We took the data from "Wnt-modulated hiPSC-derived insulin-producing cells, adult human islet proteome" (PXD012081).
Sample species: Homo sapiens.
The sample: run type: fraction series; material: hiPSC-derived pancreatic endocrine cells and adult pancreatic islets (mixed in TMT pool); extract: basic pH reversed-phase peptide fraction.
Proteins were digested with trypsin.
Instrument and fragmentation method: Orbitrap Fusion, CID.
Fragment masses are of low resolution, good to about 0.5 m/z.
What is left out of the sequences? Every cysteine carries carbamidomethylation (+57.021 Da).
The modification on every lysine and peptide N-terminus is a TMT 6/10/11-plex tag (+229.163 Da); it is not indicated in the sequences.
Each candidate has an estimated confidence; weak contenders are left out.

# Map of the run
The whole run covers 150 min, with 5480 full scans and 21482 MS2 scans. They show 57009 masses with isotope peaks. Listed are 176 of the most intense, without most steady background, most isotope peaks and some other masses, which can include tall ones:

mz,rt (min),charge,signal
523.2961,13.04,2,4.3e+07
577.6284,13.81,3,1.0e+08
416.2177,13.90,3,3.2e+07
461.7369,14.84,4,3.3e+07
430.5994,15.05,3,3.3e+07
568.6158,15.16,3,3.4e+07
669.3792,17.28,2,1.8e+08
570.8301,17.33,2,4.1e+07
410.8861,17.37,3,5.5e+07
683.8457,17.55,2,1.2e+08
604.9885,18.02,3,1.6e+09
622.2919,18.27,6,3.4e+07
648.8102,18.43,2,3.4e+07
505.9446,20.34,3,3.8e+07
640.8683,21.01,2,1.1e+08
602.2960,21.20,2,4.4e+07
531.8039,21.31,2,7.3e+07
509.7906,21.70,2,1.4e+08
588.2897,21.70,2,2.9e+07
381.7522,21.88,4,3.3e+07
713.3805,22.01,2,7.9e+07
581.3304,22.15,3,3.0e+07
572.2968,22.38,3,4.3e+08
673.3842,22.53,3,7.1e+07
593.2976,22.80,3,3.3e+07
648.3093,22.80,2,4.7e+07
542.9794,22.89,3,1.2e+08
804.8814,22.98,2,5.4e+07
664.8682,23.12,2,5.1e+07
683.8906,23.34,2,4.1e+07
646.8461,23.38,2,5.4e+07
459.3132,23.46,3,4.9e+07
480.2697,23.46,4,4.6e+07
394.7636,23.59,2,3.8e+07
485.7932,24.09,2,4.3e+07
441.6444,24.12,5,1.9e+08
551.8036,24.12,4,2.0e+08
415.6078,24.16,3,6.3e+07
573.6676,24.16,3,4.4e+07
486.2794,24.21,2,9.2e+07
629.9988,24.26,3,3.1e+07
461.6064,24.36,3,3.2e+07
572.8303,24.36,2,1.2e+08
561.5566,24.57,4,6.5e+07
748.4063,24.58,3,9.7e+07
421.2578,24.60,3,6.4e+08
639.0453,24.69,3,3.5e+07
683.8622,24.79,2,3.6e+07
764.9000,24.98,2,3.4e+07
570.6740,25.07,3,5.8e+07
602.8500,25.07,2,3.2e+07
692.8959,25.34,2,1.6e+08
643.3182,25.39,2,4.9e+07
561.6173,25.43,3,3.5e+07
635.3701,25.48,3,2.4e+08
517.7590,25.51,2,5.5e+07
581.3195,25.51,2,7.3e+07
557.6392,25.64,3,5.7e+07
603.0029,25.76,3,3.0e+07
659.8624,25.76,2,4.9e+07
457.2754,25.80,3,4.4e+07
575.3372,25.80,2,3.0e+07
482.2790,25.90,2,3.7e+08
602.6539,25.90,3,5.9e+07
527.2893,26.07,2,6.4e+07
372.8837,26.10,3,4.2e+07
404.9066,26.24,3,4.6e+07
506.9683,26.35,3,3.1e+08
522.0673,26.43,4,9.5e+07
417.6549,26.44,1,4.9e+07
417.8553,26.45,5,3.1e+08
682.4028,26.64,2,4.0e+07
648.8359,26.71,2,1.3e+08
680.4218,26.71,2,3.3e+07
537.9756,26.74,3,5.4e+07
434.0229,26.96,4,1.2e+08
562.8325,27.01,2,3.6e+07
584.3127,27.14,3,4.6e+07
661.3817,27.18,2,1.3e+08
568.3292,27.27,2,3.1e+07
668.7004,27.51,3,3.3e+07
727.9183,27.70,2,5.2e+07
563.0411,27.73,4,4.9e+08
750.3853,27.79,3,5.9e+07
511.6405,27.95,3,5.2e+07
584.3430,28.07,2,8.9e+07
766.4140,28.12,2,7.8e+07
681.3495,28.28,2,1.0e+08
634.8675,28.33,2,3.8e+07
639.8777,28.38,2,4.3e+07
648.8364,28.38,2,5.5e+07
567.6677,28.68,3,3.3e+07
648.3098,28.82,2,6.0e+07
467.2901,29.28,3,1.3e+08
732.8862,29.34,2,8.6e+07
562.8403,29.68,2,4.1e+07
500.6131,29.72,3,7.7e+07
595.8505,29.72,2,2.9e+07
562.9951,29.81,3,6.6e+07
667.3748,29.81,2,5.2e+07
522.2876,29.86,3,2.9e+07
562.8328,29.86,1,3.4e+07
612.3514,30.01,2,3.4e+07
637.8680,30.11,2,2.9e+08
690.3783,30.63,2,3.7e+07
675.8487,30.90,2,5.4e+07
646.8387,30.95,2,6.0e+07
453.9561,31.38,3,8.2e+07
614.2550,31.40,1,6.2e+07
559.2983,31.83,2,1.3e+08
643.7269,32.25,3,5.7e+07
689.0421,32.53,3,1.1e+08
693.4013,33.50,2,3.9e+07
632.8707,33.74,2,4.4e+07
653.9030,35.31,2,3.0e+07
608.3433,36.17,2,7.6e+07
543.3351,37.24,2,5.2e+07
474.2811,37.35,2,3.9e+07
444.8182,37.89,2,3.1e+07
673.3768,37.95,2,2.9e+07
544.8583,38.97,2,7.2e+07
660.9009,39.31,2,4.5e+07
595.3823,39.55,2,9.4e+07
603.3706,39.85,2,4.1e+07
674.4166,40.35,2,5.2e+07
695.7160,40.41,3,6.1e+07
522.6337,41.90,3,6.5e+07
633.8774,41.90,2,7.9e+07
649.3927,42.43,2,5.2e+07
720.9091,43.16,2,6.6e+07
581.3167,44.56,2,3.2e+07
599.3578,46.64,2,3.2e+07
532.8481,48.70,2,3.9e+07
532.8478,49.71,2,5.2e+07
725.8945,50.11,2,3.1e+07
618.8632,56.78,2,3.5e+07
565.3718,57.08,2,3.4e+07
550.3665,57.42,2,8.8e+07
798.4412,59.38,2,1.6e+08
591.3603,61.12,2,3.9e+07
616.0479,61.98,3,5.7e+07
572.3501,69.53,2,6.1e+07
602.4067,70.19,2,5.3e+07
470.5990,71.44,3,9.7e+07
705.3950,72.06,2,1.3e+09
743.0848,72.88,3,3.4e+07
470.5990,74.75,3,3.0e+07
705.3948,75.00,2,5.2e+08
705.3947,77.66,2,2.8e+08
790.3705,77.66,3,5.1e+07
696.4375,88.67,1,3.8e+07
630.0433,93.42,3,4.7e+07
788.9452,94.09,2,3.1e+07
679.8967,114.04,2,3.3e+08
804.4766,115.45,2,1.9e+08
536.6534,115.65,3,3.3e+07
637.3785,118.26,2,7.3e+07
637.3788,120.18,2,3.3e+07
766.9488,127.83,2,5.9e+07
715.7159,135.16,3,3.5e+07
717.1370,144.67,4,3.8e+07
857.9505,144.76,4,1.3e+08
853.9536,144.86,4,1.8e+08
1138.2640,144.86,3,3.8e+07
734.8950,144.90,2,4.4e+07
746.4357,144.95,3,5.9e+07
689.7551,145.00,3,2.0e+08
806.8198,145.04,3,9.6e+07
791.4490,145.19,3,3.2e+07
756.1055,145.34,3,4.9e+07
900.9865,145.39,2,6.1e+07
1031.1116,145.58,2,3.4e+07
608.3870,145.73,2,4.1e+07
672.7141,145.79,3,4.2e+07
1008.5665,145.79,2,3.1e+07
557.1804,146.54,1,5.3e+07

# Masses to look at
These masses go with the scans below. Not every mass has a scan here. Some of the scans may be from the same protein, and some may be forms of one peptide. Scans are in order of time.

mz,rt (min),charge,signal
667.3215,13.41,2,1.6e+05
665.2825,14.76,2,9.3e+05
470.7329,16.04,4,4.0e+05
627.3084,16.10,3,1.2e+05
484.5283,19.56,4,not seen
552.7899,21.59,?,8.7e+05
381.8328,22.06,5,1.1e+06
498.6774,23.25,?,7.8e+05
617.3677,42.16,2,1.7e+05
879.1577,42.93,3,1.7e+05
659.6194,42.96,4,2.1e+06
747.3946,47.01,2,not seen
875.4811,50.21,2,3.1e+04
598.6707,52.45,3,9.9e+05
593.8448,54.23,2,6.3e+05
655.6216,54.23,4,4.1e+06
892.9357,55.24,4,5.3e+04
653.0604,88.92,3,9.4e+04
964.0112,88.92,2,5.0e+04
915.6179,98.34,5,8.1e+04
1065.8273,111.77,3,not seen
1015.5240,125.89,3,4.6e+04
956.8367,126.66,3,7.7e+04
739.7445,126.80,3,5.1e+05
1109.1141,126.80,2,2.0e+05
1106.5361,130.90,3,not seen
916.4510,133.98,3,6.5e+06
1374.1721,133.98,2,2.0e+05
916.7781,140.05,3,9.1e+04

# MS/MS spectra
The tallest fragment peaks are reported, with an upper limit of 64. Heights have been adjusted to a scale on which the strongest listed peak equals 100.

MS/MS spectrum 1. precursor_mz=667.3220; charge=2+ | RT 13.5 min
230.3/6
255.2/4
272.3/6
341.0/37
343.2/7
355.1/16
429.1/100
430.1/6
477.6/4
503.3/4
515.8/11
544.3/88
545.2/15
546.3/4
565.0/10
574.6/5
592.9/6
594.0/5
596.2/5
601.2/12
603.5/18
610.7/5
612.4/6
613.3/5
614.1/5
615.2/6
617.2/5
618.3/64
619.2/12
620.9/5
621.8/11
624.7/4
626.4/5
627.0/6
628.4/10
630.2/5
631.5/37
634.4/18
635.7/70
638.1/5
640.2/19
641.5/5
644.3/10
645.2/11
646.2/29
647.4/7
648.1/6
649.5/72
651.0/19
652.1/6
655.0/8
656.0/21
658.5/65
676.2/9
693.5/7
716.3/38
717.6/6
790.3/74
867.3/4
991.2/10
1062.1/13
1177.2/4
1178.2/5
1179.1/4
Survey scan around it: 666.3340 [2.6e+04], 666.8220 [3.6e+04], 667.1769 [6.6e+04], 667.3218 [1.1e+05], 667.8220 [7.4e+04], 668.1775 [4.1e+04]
Matched peaks: y5 (544.3), b5 (790.3), p-H2O++ (658.5), b3 (618.3), y7 (716.3), y5 iso1 (545.2), b3 iso1 (619.2), b3-NH3 (601.2), y9 (991.2), b1 (343.2), y2 (272.3), y2-NH3 (255.2), b2 (503.3)
Ranking:
1. ICDGN[Deamidated]SANPR (prob. 95%)
Protein: Laminin subunit alpha-1 (LAMA1, P25391)

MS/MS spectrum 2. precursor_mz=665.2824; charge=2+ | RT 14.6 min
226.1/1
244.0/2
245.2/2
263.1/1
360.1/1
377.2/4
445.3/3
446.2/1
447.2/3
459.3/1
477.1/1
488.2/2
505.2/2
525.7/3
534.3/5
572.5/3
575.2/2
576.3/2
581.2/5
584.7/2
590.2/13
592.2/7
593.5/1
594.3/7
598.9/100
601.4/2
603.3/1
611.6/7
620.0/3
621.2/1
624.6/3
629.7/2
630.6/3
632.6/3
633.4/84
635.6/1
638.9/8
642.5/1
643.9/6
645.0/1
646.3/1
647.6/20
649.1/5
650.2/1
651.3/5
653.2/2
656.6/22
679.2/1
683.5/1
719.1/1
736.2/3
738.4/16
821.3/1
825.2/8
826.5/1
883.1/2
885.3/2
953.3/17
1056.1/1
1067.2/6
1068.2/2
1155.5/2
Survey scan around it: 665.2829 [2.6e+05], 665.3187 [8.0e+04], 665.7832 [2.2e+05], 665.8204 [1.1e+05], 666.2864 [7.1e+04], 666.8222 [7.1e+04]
Matched peaks: b4-H2O (633.4), p-H2O++ (656.6), b7 (953.3), b5 (738.4), b6 (825.2), b3 (594.3), y5 (592.2), b4 (651.3), y3 (377.2), y7 (736.2), b2 (447.2), y5-NH3 (575.2), y4-NH3 (488.2), y4 (505.2)
Ranking:
1. GCFGSSQNED (prob. 99%)
Protein: Laminin subunit alpha-1 (LAMA1, P25391)

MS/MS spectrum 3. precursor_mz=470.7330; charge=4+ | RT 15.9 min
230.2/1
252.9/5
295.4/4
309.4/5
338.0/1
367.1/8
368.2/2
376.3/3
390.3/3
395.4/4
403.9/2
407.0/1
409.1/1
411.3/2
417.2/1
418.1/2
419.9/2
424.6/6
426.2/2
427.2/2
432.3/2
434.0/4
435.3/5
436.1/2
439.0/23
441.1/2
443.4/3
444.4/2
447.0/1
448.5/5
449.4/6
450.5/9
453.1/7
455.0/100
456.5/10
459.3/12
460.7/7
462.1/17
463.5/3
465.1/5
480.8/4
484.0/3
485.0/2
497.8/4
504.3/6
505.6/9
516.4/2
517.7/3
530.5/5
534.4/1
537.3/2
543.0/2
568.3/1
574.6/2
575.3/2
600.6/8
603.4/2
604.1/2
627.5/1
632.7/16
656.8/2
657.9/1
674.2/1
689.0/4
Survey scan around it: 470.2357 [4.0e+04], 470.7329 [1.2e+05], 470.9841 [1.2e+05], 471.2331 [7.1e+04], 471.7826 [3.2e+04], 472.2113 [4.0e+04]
Matched peaks: y10++ (632.7), y12+++ (505.6), b1 or b4++ (367.1), b2 (504.3), y3 (390.3), y4 (537.3)
Ranking:
1. HHIDDLVM[Oxidation]HM[Oxidation]SQR (prob. 99%)
Protein: Laminin subunit alpha-1 (LAMA1, P25391)

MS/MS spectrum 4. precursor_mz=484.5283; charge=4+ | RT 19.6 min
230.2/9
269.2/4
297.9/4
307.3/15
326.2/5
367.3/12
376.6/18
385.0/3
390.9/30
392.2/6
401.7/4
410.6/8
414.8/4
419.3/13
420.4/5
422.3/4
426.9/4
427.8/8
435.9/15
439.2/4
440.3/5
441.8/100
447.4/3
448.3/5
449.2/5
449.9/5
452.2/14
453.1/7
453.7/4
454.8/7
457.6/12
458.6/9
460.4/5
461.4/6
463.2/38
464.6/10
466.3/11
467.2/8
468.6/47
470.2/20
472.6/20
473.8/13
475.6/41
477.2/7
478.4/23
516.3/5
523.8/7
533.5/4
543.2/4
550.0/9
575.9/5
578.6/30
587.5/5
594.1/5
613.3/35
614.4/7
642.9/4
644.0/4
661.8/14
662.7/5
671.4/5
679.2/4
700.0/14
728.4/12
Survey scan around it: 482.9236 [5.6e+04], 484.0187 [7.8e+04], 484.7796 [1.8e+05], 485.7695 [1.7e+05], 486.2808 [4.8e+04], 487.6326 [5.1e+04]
Matched peaks: b9+++ (441.8), y6 (613.3), y9++ (578.6), b6++ (390.9), y6++ (307.3), a2 (452.2), b9++ (661.8), y12++ (700.0), b7++ (419.3), y13++ (728.4), b1 (367.3), y4++ (230.2), y8++ (550.0), y6 iso1 (614.4), y11++ (671.4), y5 (516.3)
Ranking:
1. HLGGGEGQKPGGNIR (prob. 99%)
Protein: Protein BEX4 (BEX4, Q9NWD9)

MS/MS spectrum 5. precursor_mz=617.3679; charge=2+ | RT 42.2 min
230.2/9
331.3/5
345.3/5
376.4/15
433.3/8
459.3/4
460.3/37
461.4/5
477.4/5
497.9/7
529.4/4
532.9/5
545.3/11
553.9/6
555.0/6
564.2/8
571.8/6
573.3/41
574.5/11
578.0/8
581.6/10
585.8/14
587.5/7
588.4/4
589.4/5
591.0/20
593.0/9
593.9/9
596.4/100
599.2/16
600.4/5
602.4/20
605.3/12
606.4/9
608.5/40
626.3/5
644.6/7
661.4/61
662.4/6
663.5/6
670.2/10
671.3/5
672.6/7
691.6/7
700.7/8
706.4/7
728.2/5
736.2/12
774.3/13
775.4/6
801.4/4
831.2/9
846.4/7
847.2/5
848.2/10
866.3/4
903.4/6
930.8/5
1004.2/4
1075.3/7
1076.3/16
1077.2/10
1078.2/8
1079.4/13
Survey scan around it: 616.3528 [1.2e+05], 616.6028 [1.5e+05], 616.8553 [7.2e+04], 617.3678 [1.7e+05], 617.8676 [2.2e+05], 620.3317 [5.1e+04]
Matched peaks: y4 (661.4), b3 (573.3), p-H2O++ (608.5), b2 (460.3), y1 (376.4), y5 (774.3), a3 (545.3), b4 (670.2), y2 (433.3), y3 (564.2), y4 iso1 (662.4), y6 (903.4), y5 iso1 (775.4), b2 iso1 (461.4), b4 iso1 (671.3), b5 (801.4)
Ranking:
1. TEIPMGK (prob. 99%)
Protein: Lipoyl synthase, mitochondrial (LIAS, O43766)

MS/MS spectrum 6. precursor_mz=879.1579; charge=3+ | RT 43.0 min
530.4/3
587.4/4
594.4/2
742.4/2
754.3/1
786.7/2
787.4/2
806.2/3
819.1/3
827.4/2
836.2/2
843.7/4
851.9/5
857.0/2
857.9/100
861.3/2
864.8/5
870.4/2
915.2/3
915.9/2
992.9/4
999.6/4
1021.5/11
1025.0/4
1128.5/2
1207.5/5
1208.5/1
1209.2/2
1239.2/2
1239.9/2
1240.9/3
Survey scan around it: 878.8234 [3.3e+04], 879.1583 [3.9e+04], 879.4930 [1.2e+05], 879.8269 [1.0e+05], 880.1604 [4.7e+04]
Matched peaks: b12++ (1021.5), b5 (999.6), y14++ (1025.0), b1 (587.4), y10++ (819.1), y3 (594.4)
Ranking:
1. KPAEDEWGKTPDAM[Oxidation]K (prob. 90%)
Protein: Ferritin light chain (FTL, P02792)

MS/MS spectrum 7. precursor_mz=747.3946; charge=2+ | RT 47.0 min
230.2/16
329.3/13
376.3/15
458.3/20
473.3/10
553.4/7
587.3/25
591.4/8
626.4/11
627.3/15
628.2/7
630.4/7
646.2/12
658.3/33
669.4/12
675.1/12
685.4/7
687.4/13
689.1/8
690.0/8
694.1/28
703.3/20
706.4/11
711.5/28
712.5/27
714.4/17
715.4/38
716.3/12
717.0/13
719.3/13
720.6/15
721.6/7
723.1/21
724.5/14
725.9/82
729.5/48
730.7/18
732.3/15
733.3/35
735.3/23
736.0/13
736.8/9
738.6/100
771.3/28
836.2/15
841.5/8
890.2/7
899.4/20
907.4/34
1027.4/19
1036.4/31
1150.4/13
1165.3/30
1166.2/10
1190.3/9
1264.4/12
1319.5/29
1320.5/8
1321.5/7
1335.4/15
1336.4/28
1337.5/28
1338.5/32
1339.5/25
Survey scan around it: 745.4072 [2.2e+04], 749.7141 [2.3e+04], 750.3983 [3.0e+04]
Matched peaks: p-H2O++ (738.6), y7 (907.4), b4 (658.3), y8 (1036.4), y9 (1165.3), b9 (1319.5), b5 (771.3), b3 (587.3), y5 (723.1), b6 (899.4), b2 (458.3), b7 (1027.4), y6 (836.2), y9 iso1 (1166.2), b9 iso1 (1320.5), y7-NH3 (890.2), a4 (630.4)
Ranking:
1. VEEAIQQYER (prob. 99%)
Protein: Kinesin-like protein KIF20B (KIF20B, Q96Q89)

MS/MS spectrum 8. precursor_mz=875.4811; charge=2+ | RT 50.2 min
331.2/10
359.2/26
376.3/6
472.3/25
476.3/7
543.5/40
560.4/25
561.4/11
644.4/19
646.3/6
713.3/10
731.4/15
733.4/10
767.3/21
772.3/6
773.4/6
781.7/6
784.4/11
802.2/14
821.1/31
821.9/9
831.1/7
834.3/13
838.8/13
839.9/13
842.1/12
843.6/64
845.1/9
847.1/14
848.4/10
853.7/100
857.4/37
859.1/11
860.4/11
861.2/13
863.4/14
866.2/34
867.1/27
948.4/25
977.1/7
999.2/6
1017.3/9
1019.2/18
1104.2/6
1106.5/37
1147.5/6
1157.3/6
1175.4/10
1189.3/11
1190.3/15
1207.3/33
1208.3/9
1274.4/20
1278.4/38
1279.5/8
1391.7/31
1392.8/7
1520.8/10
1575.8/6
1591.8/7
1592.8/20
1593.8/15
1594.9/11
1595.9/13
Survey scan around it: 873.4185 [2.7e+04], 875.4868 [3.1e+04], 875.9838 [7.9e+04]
Matched peaks: b3 (543.5), y13 (1278.4), y11 (1106.5), p-H2O++ (866.2), y12 (1207.3), y14 (1391.7), b1 (359.2), y9 (948.4), b2 (472.3), b11 (1274.4), b4 (644.4), y10 (1019.2), b5 (731.4), b6 (802.2), y8 (861.2), b6-H2O (784.4), b5-H2O (713.3), y7 (733.4), a1 (331.2), b10 (1175.4), b8 (1017.3), y12 iso1 (1208.3), y13 iso1 (1279.5), y14 iso1 (1392.8), y4 (476.3), b10-H2O (1157.3), y6 (646.3), a10 (1147.5), b14 (1575.8)
Ranking:
1. ELATSASQSAVSTLR (prob. 99%)
Protein: Laminin subunit alpha-1 (LAMA1, P25391)

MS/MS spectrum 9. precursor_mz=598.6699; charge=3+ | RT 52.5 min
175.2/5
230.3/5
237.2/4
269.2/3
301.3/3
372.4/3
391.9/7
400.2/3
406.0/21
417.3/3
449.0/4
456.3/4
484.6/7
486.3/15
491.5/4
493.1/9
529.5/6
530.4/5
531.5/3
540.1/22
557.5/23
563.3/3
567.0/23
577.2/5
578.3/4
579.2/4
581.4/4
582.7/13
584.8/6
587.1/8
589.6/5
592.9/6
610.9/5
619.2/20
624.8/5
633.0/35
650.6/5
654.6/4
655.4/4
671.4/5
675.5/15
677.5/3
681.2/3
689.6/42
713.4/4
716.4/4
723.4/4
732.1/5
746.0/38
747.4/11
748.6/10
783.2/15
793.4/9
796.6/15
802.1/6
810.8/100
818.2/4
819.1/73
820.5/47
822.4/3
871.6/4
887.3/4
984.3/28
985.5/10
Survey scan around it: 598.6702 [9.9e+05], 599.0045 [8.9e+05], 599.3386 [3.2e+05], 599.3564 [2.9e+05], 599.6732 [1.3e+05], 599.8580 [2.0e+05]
Matched peaks: b13++ or b6 (810.8), b11++ (689.6), b12++ (746.0), b10++ (633.0), b4 (557.5), b9++ (540.1), b6++ (406.0), b3 (486.3), y13++ (747.4), y8++ (493.1), b6-NH3 (793.4), y1 (175.2), y5 (716.4), b5 (654.6), b1 (301.3), y3 (417.3), b2 (372.4)
Ranking:
1. AANAPRPGNWILER (prob. 99%)
Protein: Laminin subunit alpha-1 (LAMA1, P25391)

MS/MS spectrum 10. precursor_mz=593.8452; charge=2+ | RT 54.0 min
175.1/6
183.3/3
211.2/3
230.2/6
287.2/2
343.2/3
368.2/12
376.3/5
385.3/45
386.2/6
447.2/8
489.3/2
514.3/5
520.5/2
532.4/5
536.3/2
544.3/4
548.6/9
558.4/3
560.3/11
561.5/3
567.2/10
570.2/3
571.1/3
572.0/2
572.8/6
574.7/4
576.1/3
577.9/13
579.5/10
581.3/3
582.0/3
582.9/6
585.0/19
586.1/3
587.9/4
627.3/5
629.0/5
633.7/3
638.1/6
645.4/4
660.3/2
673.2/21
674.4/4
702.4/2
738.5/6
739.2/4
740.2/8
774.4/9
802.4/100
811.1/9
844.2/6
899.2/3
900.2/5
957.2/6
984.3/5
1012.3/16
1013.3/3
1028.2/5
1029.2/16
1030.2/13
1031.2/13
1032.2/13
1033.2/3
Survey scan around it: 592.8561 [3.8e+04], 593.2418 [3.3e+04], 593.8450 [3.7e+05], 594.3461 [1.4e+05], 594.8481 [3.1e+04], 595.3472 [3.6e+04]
Matched peaks: b5 (802.4), y3 (385.3), b4 (673.2), p-H2O++ (585.0), y3-NH3 (368.2), b3 (560.3), b2 (447.2), y1 (175.1), y3 iso1 (386.2), y4 (514.3), y5 (627.3), a4 (645.4), b4 iso1 (674.4), b1 (287.2)
Ranking:
1. GCLLEPIR (prob. 99%)
Protein: Laminin subunit alpha-1 (LAMA1, P25391)

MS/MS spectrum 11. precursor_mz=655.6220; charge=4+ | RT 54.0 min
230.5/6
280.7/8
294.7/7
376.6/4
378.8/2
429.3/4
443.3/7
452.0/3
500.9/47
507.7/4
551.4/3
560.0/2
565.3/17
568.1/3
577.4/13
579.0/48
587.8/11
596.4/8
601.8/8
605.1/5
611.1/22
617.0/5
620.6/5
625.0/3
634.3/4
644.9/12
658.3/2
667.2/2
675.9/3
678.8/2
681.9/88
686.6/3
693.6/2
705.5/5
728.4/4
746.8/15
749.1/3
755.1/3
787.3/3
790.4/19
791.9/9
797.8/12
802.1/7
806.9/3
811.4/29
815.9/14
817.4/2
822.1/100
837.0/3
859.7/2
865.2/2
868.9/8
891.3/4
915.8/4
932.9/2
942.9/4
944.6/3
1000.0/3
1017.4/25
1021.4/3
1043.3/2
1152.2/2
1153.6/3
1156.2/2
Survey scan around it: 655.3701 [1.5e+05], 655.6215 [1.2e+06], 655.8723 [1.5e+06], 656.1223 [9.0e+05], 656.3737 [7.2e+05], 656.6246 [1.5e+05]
Matched peaks: y14++ (1017.4), b10+++ (611.1), y5 (790.4), b6++ (565.3), y9++ (746.8), b9+++ (577.4), y8-NH3++ or y8-H2O++ (644.9), y11++ (868.9), y7++ (625.0), y12++ (932.9)
Ranking:
1. KPAEDEWGKTPDAMK (prob. 99%)
Protein: Ferritin light chain (FTL, P02792)

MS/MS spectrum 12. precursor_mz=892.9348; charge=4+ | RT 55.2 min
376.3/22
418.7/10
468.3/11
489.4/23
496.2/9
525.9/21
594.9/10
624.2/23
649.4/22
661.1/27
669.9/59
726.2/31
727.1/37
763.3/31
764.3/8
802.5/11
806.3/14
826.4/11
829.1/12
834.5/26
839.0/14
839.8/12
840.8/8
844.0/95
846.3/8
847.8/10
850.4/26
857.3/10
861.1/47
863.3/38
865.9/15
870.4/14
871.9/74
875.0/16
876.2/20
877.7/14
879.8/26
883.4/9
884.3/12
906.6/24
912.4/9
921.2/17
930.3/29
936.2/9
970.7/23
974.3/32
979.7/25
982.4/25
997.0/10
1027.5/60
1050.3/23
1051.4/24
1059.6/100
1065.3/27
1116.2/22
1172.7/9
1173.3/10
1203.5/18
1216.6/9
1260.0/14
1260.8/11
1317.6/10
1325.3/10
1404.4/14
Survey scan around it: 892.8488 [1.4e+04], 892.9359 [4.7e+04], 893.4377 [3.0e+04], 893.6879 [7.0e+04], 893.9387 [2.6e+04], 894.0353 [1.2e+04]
Matched peaks: y16++ (1059.6), b25+++ (1027.5), b10++ (669.9), b24+++ (974.3), y4 (763.3), b11++ (726.2), y13++ (879.8), y5 (834.5), y15++ (979.7), b14++ (906.6), y2 (489.4), b15++ or y15-H2O++ (970.7), b3 (624.2), b7 (1050.3), y3 (649.4), y17++ (1116.2), y1 (376.3), b7++ (525.9), b19++ (1203.5), y20++ (1260.0), b12++ (806.3), b6++ or a2 (468.3), b5++ (418.7), b13++ (857.3), y21++ (1317.6), y18++ (1173.3), b13-H2O++ (847.8), b23+++ (936.2), y19++ (1216.6), b2 (496.2), y4 iso1 (764.3)
Ranking:
1. EHQPDVDSSNICTVQTHVENQSANCLK (prob. 99%)
Protein: Protein SCAF11 (SCAF11, Q99590)

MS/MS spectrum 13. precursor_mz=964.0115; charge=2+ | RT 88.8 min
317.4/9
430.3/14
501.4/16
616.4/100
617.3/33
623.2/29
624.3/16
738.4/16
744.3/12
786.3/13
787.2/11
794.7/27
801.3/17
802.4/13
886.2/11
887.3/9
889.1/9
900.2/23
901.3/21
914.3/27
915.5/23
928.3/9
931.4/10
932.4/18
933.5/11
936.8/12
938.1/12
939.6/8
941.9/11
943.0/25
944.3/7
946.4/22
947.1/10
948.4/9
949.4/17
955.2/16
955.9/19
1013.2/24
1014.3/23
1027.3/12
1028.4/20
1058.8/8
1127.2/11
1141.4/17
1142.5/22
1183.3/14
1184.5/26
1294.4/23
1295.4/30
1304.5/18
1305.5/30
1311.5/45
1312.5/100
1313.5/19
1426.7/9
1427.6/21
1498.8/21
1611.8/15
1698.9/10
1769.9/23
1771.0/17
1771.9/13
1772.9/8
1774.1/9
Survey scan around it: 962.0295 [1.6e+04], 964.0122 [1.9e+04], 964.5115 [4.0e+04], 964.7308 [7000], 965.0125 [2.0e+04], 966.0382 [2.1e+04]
Matched peaks: b4 (616.4), y11 (1311.5), b4 iso1 (617.3), y5 (623.2), b7 (914.3), y8 (1013.2), y7 (900.2), y11-NH3 (1294.4), b10 (1304.5), b9 (1141.4), b6 (801.3), b3 (501.4), b2 (430.3), y10 (1183.3), y6 (786.3), b5 (744.3), b8 (1027.3), y12 (1426.7)
Ranking:
1. SLADQGIINYPYSTR (prob. 99%)
Protein: von Willebrand factor A domain-containing protein 8 (VWA8, A3KMH1)

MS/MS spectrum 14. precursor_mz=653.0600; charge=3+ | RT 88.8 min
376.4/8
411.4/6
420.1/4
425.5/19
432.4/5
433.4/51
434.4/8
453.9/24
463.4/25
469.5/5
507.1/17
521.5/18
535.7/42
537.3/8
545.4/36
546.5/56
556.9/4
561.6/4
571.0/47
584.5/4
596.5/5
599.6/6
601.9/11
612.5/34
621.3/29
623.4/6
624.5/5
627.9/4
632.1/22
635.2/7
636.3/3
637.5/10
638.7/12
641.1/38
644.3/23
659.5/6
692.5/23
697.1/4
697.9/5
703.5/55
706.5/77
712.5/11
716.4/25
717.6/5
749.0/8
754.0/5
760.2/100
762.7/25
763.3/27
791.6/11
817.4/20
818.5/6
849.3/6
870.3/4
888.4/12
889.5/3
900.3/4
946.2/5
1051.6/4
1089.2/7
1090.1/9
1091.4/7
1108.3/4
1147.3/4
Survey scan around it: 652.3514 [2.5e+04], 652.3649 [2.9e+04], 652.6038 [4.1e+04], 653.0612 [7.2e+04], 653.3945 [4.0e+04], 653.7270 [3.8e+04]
Matched peaks: b11++ (706.5), y3 (546.5), y2 (433.4), b8++ (571.0), b7++ (535.7), b9-H2O++ (612.5), b9++ (621.3), b12++ (763.3), y5 (716.4), b6++ (453.9), y6 (817.4), b5++ (425.5), y7 or b6-H2O (888.4), b4 (712.5), b13++ (791.6), y2 iso1 (434.4), y1 (376.4), y4 (659.5), b5 (849.3), y6 iso1 (818.5), y10++ (623.4), y5 iso1 (717.6), y8 (1051.6), b3 (584.5)
Ranking:
1. ILQQHGYATGLIGK (prob. 99%)
Protein: Arylsulfatase D (ARSD, P51689)

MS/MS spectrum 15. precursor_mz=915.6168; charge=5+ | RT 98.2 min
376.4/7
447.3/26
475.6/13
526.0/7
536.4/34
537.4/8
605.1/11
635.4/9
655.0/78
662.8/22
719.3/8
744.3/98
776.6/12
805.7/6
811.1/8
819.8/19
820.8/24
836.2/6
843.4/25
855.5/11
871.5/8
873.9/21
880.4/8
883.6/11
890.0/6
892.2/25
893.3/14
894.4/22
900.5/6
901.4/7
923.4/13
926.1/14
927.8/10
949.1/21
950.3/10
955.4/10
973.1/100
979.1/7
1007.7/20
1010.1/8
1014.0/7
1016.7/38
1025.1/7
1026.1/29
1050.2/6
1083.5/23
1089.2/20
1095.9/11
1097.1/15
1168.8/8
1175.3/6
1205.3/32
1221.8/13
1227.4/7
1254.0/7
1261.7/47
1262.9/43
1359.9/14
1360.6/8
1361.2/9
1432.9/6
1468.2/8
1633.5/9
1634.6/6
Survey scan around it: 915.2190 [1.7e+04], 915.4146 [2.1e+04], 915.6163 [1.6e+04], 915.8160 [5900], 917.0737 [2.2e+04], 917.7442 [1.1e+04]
Matched peaks: b12++ (973.1), b8++ (744.3), b17++ (1261.7), y2 (536.4), b16++ (1205.3), y5 (892.2), b10++ (843.4), b7++ (662.8), y6 (949.1), y12++ (819.8), y5 iso1 (893.3), b19++ (1359.9), b11++ (923.4), y11++ (776.6), b6++ (605.1), y13++ (855.5), y6 iso1 (950.3), b25++ (1633.5), y3 (635.4), y2 iso1 (537.4), y17++ (1025.1), y7 (1050.2)
Ranking:
1. CQ[Deamidated]LGYKDYPTCVSCGCNPVGSASDEPCTGPCVCK as its M+2 isotope (prob. 85%)
2. something unlisted (prob. 15%)
Protein: Laminin subunit alpha-1 (LAMA1, P25391)

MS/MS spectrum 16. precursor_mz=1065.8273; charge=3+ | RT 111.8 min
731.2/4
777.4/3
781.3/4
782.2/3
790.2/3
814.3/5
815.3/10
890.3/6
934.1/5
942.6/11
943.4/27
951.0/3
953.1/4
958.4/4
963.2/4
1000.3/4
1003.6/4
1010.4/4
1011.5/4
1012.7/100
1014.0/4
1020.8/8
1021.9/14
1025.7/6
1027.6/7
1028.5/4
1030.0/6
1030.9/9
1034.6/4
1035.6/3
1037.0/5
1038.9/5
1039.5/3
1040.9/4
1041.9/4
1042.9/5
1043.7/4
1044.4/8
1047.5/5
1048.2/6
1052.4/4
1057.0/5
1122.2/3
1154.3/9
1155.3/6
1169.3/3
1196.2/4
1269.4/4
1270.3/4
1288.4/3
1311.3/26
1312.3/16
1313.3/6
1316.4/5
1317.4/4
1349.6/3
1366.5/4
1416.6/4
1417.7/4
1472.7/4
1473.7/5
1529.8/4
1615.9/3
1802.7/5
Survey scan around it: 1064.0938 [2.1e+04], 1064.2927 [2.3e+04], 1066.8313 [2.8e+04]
Matched peaks: b16-H2O++ (1012.7), y15++ (943.4), b10 (1311.3), b10 iso1 (1312.3), b16++ (1021.9), y9 (1154.3), y9 iso1 (1155.3), y12++ (777.4)
Ranking:
1. GCFGSSQNEDPSFHFDGSGYSVVEK (prob. 90%)
Protein: Laminin subunit alpha-1 (LAMA1, P25391)

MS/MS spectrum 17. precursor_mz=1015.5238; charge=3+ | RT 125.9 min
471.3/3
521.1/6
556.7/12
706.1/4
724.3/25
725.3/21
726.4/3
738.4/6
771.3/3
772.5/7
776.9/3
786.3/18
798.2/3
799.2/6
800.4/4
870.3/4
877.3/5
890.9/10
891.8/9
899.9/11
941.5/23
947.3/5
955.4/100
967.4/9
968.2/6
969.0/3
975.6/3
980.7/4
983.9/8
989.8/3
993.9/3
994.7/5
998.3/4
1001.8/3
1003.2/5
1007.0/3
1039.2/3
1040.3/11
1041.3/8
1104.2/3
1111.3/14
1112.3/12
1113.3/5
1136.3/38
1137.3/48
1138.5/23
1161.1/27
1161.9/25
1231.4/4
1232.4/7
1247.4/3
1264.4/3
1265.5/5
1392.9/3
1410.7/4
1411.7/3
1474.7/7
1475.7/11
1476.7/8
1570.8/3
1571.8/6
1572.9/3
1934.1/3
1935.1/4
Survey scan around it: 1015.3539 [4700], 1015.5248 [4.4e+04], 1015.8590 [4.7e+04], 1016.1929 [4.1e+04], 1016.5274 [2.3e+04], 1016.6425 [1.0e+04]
Matched peaks: b16++ (955.4), y10 (1136.3), b20++ (1161.1), y6 (724.3), b7 (941.5), b13++ (786.3), b9 (1111.3), b9 iso1 (1112.3), b9++ (556.7), b8 (1040.3), b15++ (890.9), y17++ (967.4), b8 iso1 (1041.3), y13 (1474.7), b5 (799.2), b5 iso1 (800.4), b12 (1410.7), b6 (870.3), b13-H2O++ (776.9), b13 (1570.8), y11-NH3 (1247.4), b12 iso1 (1411.7), a5 (771.3), y11 (1264.4), y9 (1039.2)
Ranking:
1. RANNNAAVAPTTCPLQPVTDPFAFSR (prob. 90%)
Protein: Protein transport protein Sec16A (SEC16A, O15027)

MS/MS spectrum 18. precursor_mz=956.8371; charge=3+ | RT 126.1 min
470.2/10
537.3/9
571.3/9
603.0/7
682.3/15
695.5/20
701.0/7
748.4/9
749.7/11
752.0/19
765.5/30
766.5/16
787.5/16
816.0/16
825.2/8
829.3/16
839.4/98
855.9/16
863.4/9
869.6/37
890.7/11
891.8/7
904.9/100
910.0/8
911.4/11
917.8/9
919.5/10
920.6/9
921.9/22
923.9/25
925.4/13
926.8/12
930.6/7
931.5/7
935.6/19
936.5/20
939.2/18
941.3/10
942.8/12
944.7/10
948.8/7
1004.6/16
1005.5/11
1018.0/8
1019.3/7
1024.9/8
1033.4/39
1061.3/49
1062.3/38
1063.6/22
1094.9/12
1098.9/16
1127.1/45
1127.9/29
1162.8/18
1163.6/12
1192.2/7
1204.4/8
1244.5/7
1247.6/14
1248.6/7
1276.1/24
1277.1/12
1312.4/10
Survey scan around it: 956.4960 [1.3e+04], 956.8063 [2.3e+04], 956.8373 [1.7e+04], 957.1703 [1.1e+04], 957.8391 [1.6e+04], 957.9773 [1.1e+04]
Matched peaks: b11++ (904.9), b10++ (839.4), b14++ or y8 (1061.3), b9++ (765.5), b18++ (1247.6), y5 (748.4), y6 (863.4), b8++ (701.0)
Ranking:
1. KTGSYIYEEFMPTDGTDVK (prob. 99%)
Protein: Inositol hexakisphosphate and diphosphoinositol-pentakisphosphate kinase 2 (PPIP5K2, O43314) (or a close relative)

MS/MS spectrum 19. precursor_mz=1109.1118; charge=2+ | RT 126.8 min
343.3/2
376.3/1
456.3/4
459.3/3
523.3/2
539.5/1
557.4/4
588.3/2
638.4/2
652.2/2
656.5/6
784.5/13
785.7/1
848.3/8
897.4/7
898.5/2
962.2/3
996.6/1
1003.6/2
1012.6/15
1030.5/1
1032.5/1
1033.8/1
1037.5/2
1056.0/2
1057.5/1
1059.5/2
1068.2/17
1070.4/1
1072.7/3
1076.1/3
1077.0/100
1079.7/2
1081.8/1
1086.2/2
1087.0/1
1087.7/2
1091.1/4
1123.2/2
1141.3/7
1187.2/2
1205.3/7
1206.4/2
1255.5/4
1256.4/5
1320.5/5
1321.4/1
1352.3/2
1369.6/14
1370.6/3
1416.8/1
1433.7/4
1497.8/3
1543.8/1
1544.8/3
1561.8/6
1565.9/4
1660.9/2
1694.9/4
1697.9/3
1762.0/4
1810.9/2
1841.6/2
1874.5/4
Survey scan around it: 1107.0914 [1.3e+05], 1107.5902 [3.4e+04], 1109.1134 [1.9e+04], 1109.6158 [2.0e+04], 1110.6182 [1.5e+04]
Matched peaks: y7 (1077.0), b7 (1012.6), b10 (1369.6), b5 (784.5), y5 (848.3), b6 (897.4), y11 (1561.8), b4 (656.5), y9 (1320.5), y13 (1762.0), y10 (1433.7), b3 (557.4), b13 (1694.9), b9 (1255.5), b2 (456.3), b12 (1565.9), b10 iso1 (1370.6), y11-NH3 (1544.8), b4-H2O (638.4), b6 iso1 (898.5), y2 (523.3), b1 (343.3), y9 iso1 (1321.4)
Ranking:
1. IITVQLDENNPVEM[Oxidation]K (prob. 99%)
Protein: Laminin subunit alpha-1 (LAMA1, P25391)

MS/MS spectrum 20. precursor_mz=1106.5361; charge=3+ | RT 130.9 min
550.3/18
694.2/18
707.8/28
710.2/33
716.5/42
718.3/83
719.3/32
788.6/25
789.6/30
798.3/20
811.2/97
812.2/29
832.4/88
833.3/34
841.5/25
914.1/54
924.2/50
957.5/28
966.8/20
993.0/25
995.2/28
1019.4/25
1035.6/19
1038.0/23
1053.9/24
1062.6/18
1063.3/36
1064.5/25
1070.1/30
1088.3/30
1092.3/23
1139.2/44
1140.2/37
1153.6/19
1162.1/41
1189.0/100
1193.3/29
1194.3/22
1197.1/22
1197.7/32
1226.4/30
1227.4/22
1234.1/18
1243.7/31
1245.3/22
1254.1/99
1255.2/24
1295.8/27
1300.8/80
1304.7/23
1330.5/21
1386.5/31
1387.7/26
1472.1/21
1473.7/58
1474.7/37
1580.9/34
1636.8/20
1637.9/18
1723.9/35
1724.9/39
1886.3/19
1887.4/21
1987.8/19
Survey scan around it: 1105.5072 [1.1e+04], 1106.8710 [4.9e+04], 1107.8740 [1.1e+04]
Matched peaks: b20++ (1254.1), y5 (811.2), b5 (832.4), b4 (718.3), y21++ (1300.8), y12 (1473.7), y6 (924.2), y9 (1139.2), b10++ (716.5), b18++ (1162.1), y14 iso1 (1724.9), y12 iso1 (1474.7), y9 iso1 (1140.2), y17++ (1063.3), y14 (1723.9), b5 iso1 (833.3), y4 (710.2), b4 iso1 (719.3), b19++ (1197.7), y11 (1386.5), y20++ (1243.7), y10 (1226.4), b8 (1193.3), y5 iso1 (812.2), b14-H2O++ (957.5), y7 (995.2), y11 iso1 (1387.7), b12++ (841.5), y17-H2O++ (1053.9), b21++ (1304.7), b7 (1092.3), b15-NH3++ or b15-H2O++ (1038.0), y10 iso1 (1227.4), b8 iso1 (1194.3), b9 (1330.5), b24++ (1472.1), b11++ (798.3), b14++ (966.8), y13 (1636.8), y16 (1987.8), y13 iso1 (1637.9), y3 (550.3)
Ranking:
1. FLLDNPYTHTYSYSCSGSAITCSSK (prob. 99%)
Protein: Phospholipase A2 (PLA2G1B, P04054)

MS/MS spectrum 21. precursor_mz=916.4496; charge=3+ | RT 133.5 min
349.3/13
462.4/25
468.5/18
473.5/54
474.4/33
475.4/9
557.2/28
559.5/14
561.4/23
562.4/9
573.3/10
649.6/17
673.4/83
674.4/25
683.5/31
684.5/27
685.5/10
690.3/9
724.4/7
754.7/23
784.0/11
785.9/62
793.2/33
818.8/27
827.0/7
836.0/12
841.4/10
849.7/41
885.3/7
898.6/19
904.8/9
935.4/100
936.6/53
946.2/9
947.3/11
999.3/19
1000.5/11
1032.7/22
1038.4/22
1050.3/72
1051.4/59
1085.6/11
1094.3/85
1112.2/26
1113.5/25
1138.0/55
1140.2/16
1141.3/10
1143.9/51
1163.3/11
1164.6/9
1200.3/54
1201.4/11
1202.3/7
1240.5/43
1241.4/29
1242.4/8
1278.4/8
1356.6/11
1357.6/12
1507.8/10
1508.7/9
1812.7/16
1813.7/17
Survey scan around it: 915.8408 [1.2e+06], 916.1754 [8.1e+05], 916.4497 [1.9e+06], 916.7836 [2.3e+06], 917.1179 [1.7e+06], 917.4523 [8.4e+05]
Matched peaks: y8 (935.4), b4 (673.4), y9 (1050.3), y9 iso1 (1051.4), b20++ (1200.3), b19++ (1143.9), b9 (1240.5), b14++ (849.7), b13++ (793.2), b9 iso1 (1241.4), y15++ (818.8), b8 (1112.2), b4 iso1 (674.4), y14++ (754.7), y5 (561.4), y19++ (1038.4), b7 (999.3), b15 iso1 (1813.7), b15 (1812.7), b3 (559.5), b7 iso1 (1000.5), y10 (1163.3), b13-H2O++ (784.0), y14 (1507.8), y14 iso1 (1508.7), y5 iso1 (562.4), y6 (724.4), b6 (885.3)
Ranking:
1. TDLNPDNLQGGDDLDPNYVLSSR (prob. 99%)
Protein: Creatine kinase B-type (CKB, P12277)

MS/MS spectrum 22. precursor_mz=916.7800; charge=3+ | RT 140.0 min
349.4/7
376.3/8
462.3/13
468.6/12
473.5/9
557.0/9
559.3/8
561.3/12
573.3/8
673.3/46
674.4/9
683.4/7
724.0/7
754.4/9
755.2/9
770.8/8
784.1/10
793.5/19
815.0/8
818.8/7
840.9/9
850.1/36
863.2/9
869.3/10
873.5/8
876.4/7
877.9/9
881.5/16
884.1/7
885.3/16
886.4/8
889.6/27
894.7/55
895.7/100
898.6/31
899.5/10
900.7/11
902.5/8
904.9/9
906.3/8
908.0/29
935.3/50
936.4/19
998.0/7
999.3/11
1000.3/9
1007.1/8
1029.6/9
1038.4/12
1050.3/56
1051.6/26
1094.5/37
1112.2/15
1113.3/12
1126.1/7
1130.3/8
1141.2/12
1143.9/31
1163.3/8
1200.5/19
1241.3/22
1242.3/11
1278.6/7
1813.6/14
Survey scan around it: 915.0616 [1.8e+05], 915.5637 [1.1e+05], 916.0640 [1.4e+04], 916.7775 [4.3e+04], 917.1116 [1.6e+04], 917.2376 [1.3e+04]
Compared with scan 21, this peptide measures about 0.99 Da heavier. Shared peaks include scan 21's y5, y6, y8, y9, y10, y14++, y15++ and y19++.
Matched peaks: y9 (1050.3), y8 (935.3), b4 (673.3), b18++ (1094.5), b14++ (850.1), b19++ (1143.9), b15-H2O++ (898.6), b9 (1241.3), y8 iso1 (936.4), b20++ or y22-H2O++ (1200.5), b13++ (793.5), b6 (885.3), b15 (1813.6), y4 (462.3), y5 (561.3), y19++ (1038.4), b9 iso1 (1242.3), b13-H2O++ (784.1), b14-H2O++ (840.9), y14++ (754.4), b4 iso1 (674.4), b3 (559.3), b6 iso1 (886.4), y10 (1163.3), y6 (724.0), y15++ (818.8)
Ranking:
1. TDLNPDN[Deamidated]LQGGDDLDPNYVLSSR (prob. 60%)
2. TDLNPDNLQ[Deamidated]GGDDLDPNYVLSSR (prob. 35%)
3. TDLN[Deamidated]PDNLQGGDDLDPNYVLSSR (prob. 5%)
Positional isomers that this scan does not fully resolve.
Protein: Creatine kinase B-type (CKB, P12277)

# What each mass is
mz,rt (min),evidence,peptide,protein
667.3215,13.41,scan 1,ICDGN[Deamidated]SANPR,LAMA1
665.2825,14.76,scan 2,GCFGSSQNED,LAMA1
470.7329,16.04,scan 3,HHIDDLVM[Oxidation]HM[Oxidation]SQR,LAMA1
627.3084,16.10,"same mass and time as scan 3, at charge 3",HHIDDLVM[Oxidation]HM[Oxidation]SQR,LAMA1
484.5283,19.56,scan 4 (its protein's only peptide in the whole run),HLGGGEGQKPGGNIR,BEX4 (rests on one peptide)
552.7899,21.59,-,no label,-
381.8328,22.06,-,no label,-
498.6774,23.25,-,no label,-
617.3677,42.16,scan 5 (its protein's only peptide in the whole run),TEIPMGK,LIAS (rests on one peptide)
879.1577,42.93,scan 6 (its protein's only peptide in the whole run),KPAEDEWGKTPDAM[Oxidation]K,FTL (rests on one peptide)
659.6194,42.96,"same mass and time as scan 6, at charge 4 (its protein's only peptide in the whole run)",KPAEDEWGKTPDAM[Oxidation]K,FTL (rests on one peptide)
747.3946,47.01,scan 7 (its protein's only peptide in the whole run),VEEAIQQYER,KIF20B (rests on one peptide)
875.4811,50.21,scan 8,ELATSASQSAVSTLR,LAMA1
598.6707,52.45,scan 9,AANAPRPGNWILER,LAMA1
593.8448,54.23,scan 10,GCLLEPIR,LAMA1
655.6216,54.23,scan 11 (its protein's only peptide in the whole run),KPAEDEWGKTPDAMK,FTL (rests on one peptide)
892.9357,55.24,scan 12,EHQPDVDSSNICTVQTHVENQSANCLK,SCAF11
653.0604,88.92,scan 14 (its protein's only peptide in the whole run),ILQQHGYATGLIGK,ARSD (rests on one peptide)
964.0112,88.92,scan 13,SLADQGIINYPYSTR,VWA8
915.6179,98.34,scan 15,CQ[Deamidated]LGYKDYPTCVSCGCNPVGSASDEPCTGPCVCK as its M+2 isotope,LAMA1
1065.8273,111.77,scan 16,GCFGSSQNEDPSFHFDGSGYSVVEK,LAMA1
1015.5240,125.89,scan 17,RANNNAAVAPTTCPLQPVTDPFAFSR,SEC16A
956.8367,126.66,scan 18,KTGSYIYEEFMPTDGTDVK,PPIP5K2 (or a close relative)
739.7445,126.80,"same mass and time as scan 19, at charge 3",IITVQLDENNPVEM[Oxidation]K,LAMA1
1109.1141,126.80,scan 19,IITVQLDENNPVEM[Oxidation]K,LAMA1
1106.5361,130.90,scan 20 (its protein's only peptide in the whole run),FLLDNPYTHTYSYSCSGSAITCSSK,PLA2G1B (rests on one peptide)
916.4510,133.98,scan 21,TDLNPDNLQGGDDLDPNYVLSSR,CKB
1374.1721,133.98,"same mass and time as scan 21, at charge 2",TDLNPDNLQGGDDLDPNYVLSSR,CKB
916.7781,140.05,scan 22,TDLNPDN[Deamidated]LQGGDDLDPNYVLSSR (site uncertain),CKB

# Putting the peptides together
- Scans 1, 2, 3, 8, 9, 10, 15, 16 and 19: 9 peptides of Laminin subunit alpha-1 (LAMA1, P25391). These scans cover residues 68-77, 126-139, 441-474, 1850-1862, 2013-2027, 2296-2320, 2480-2487 and 2594-2608 of its 3075 residues.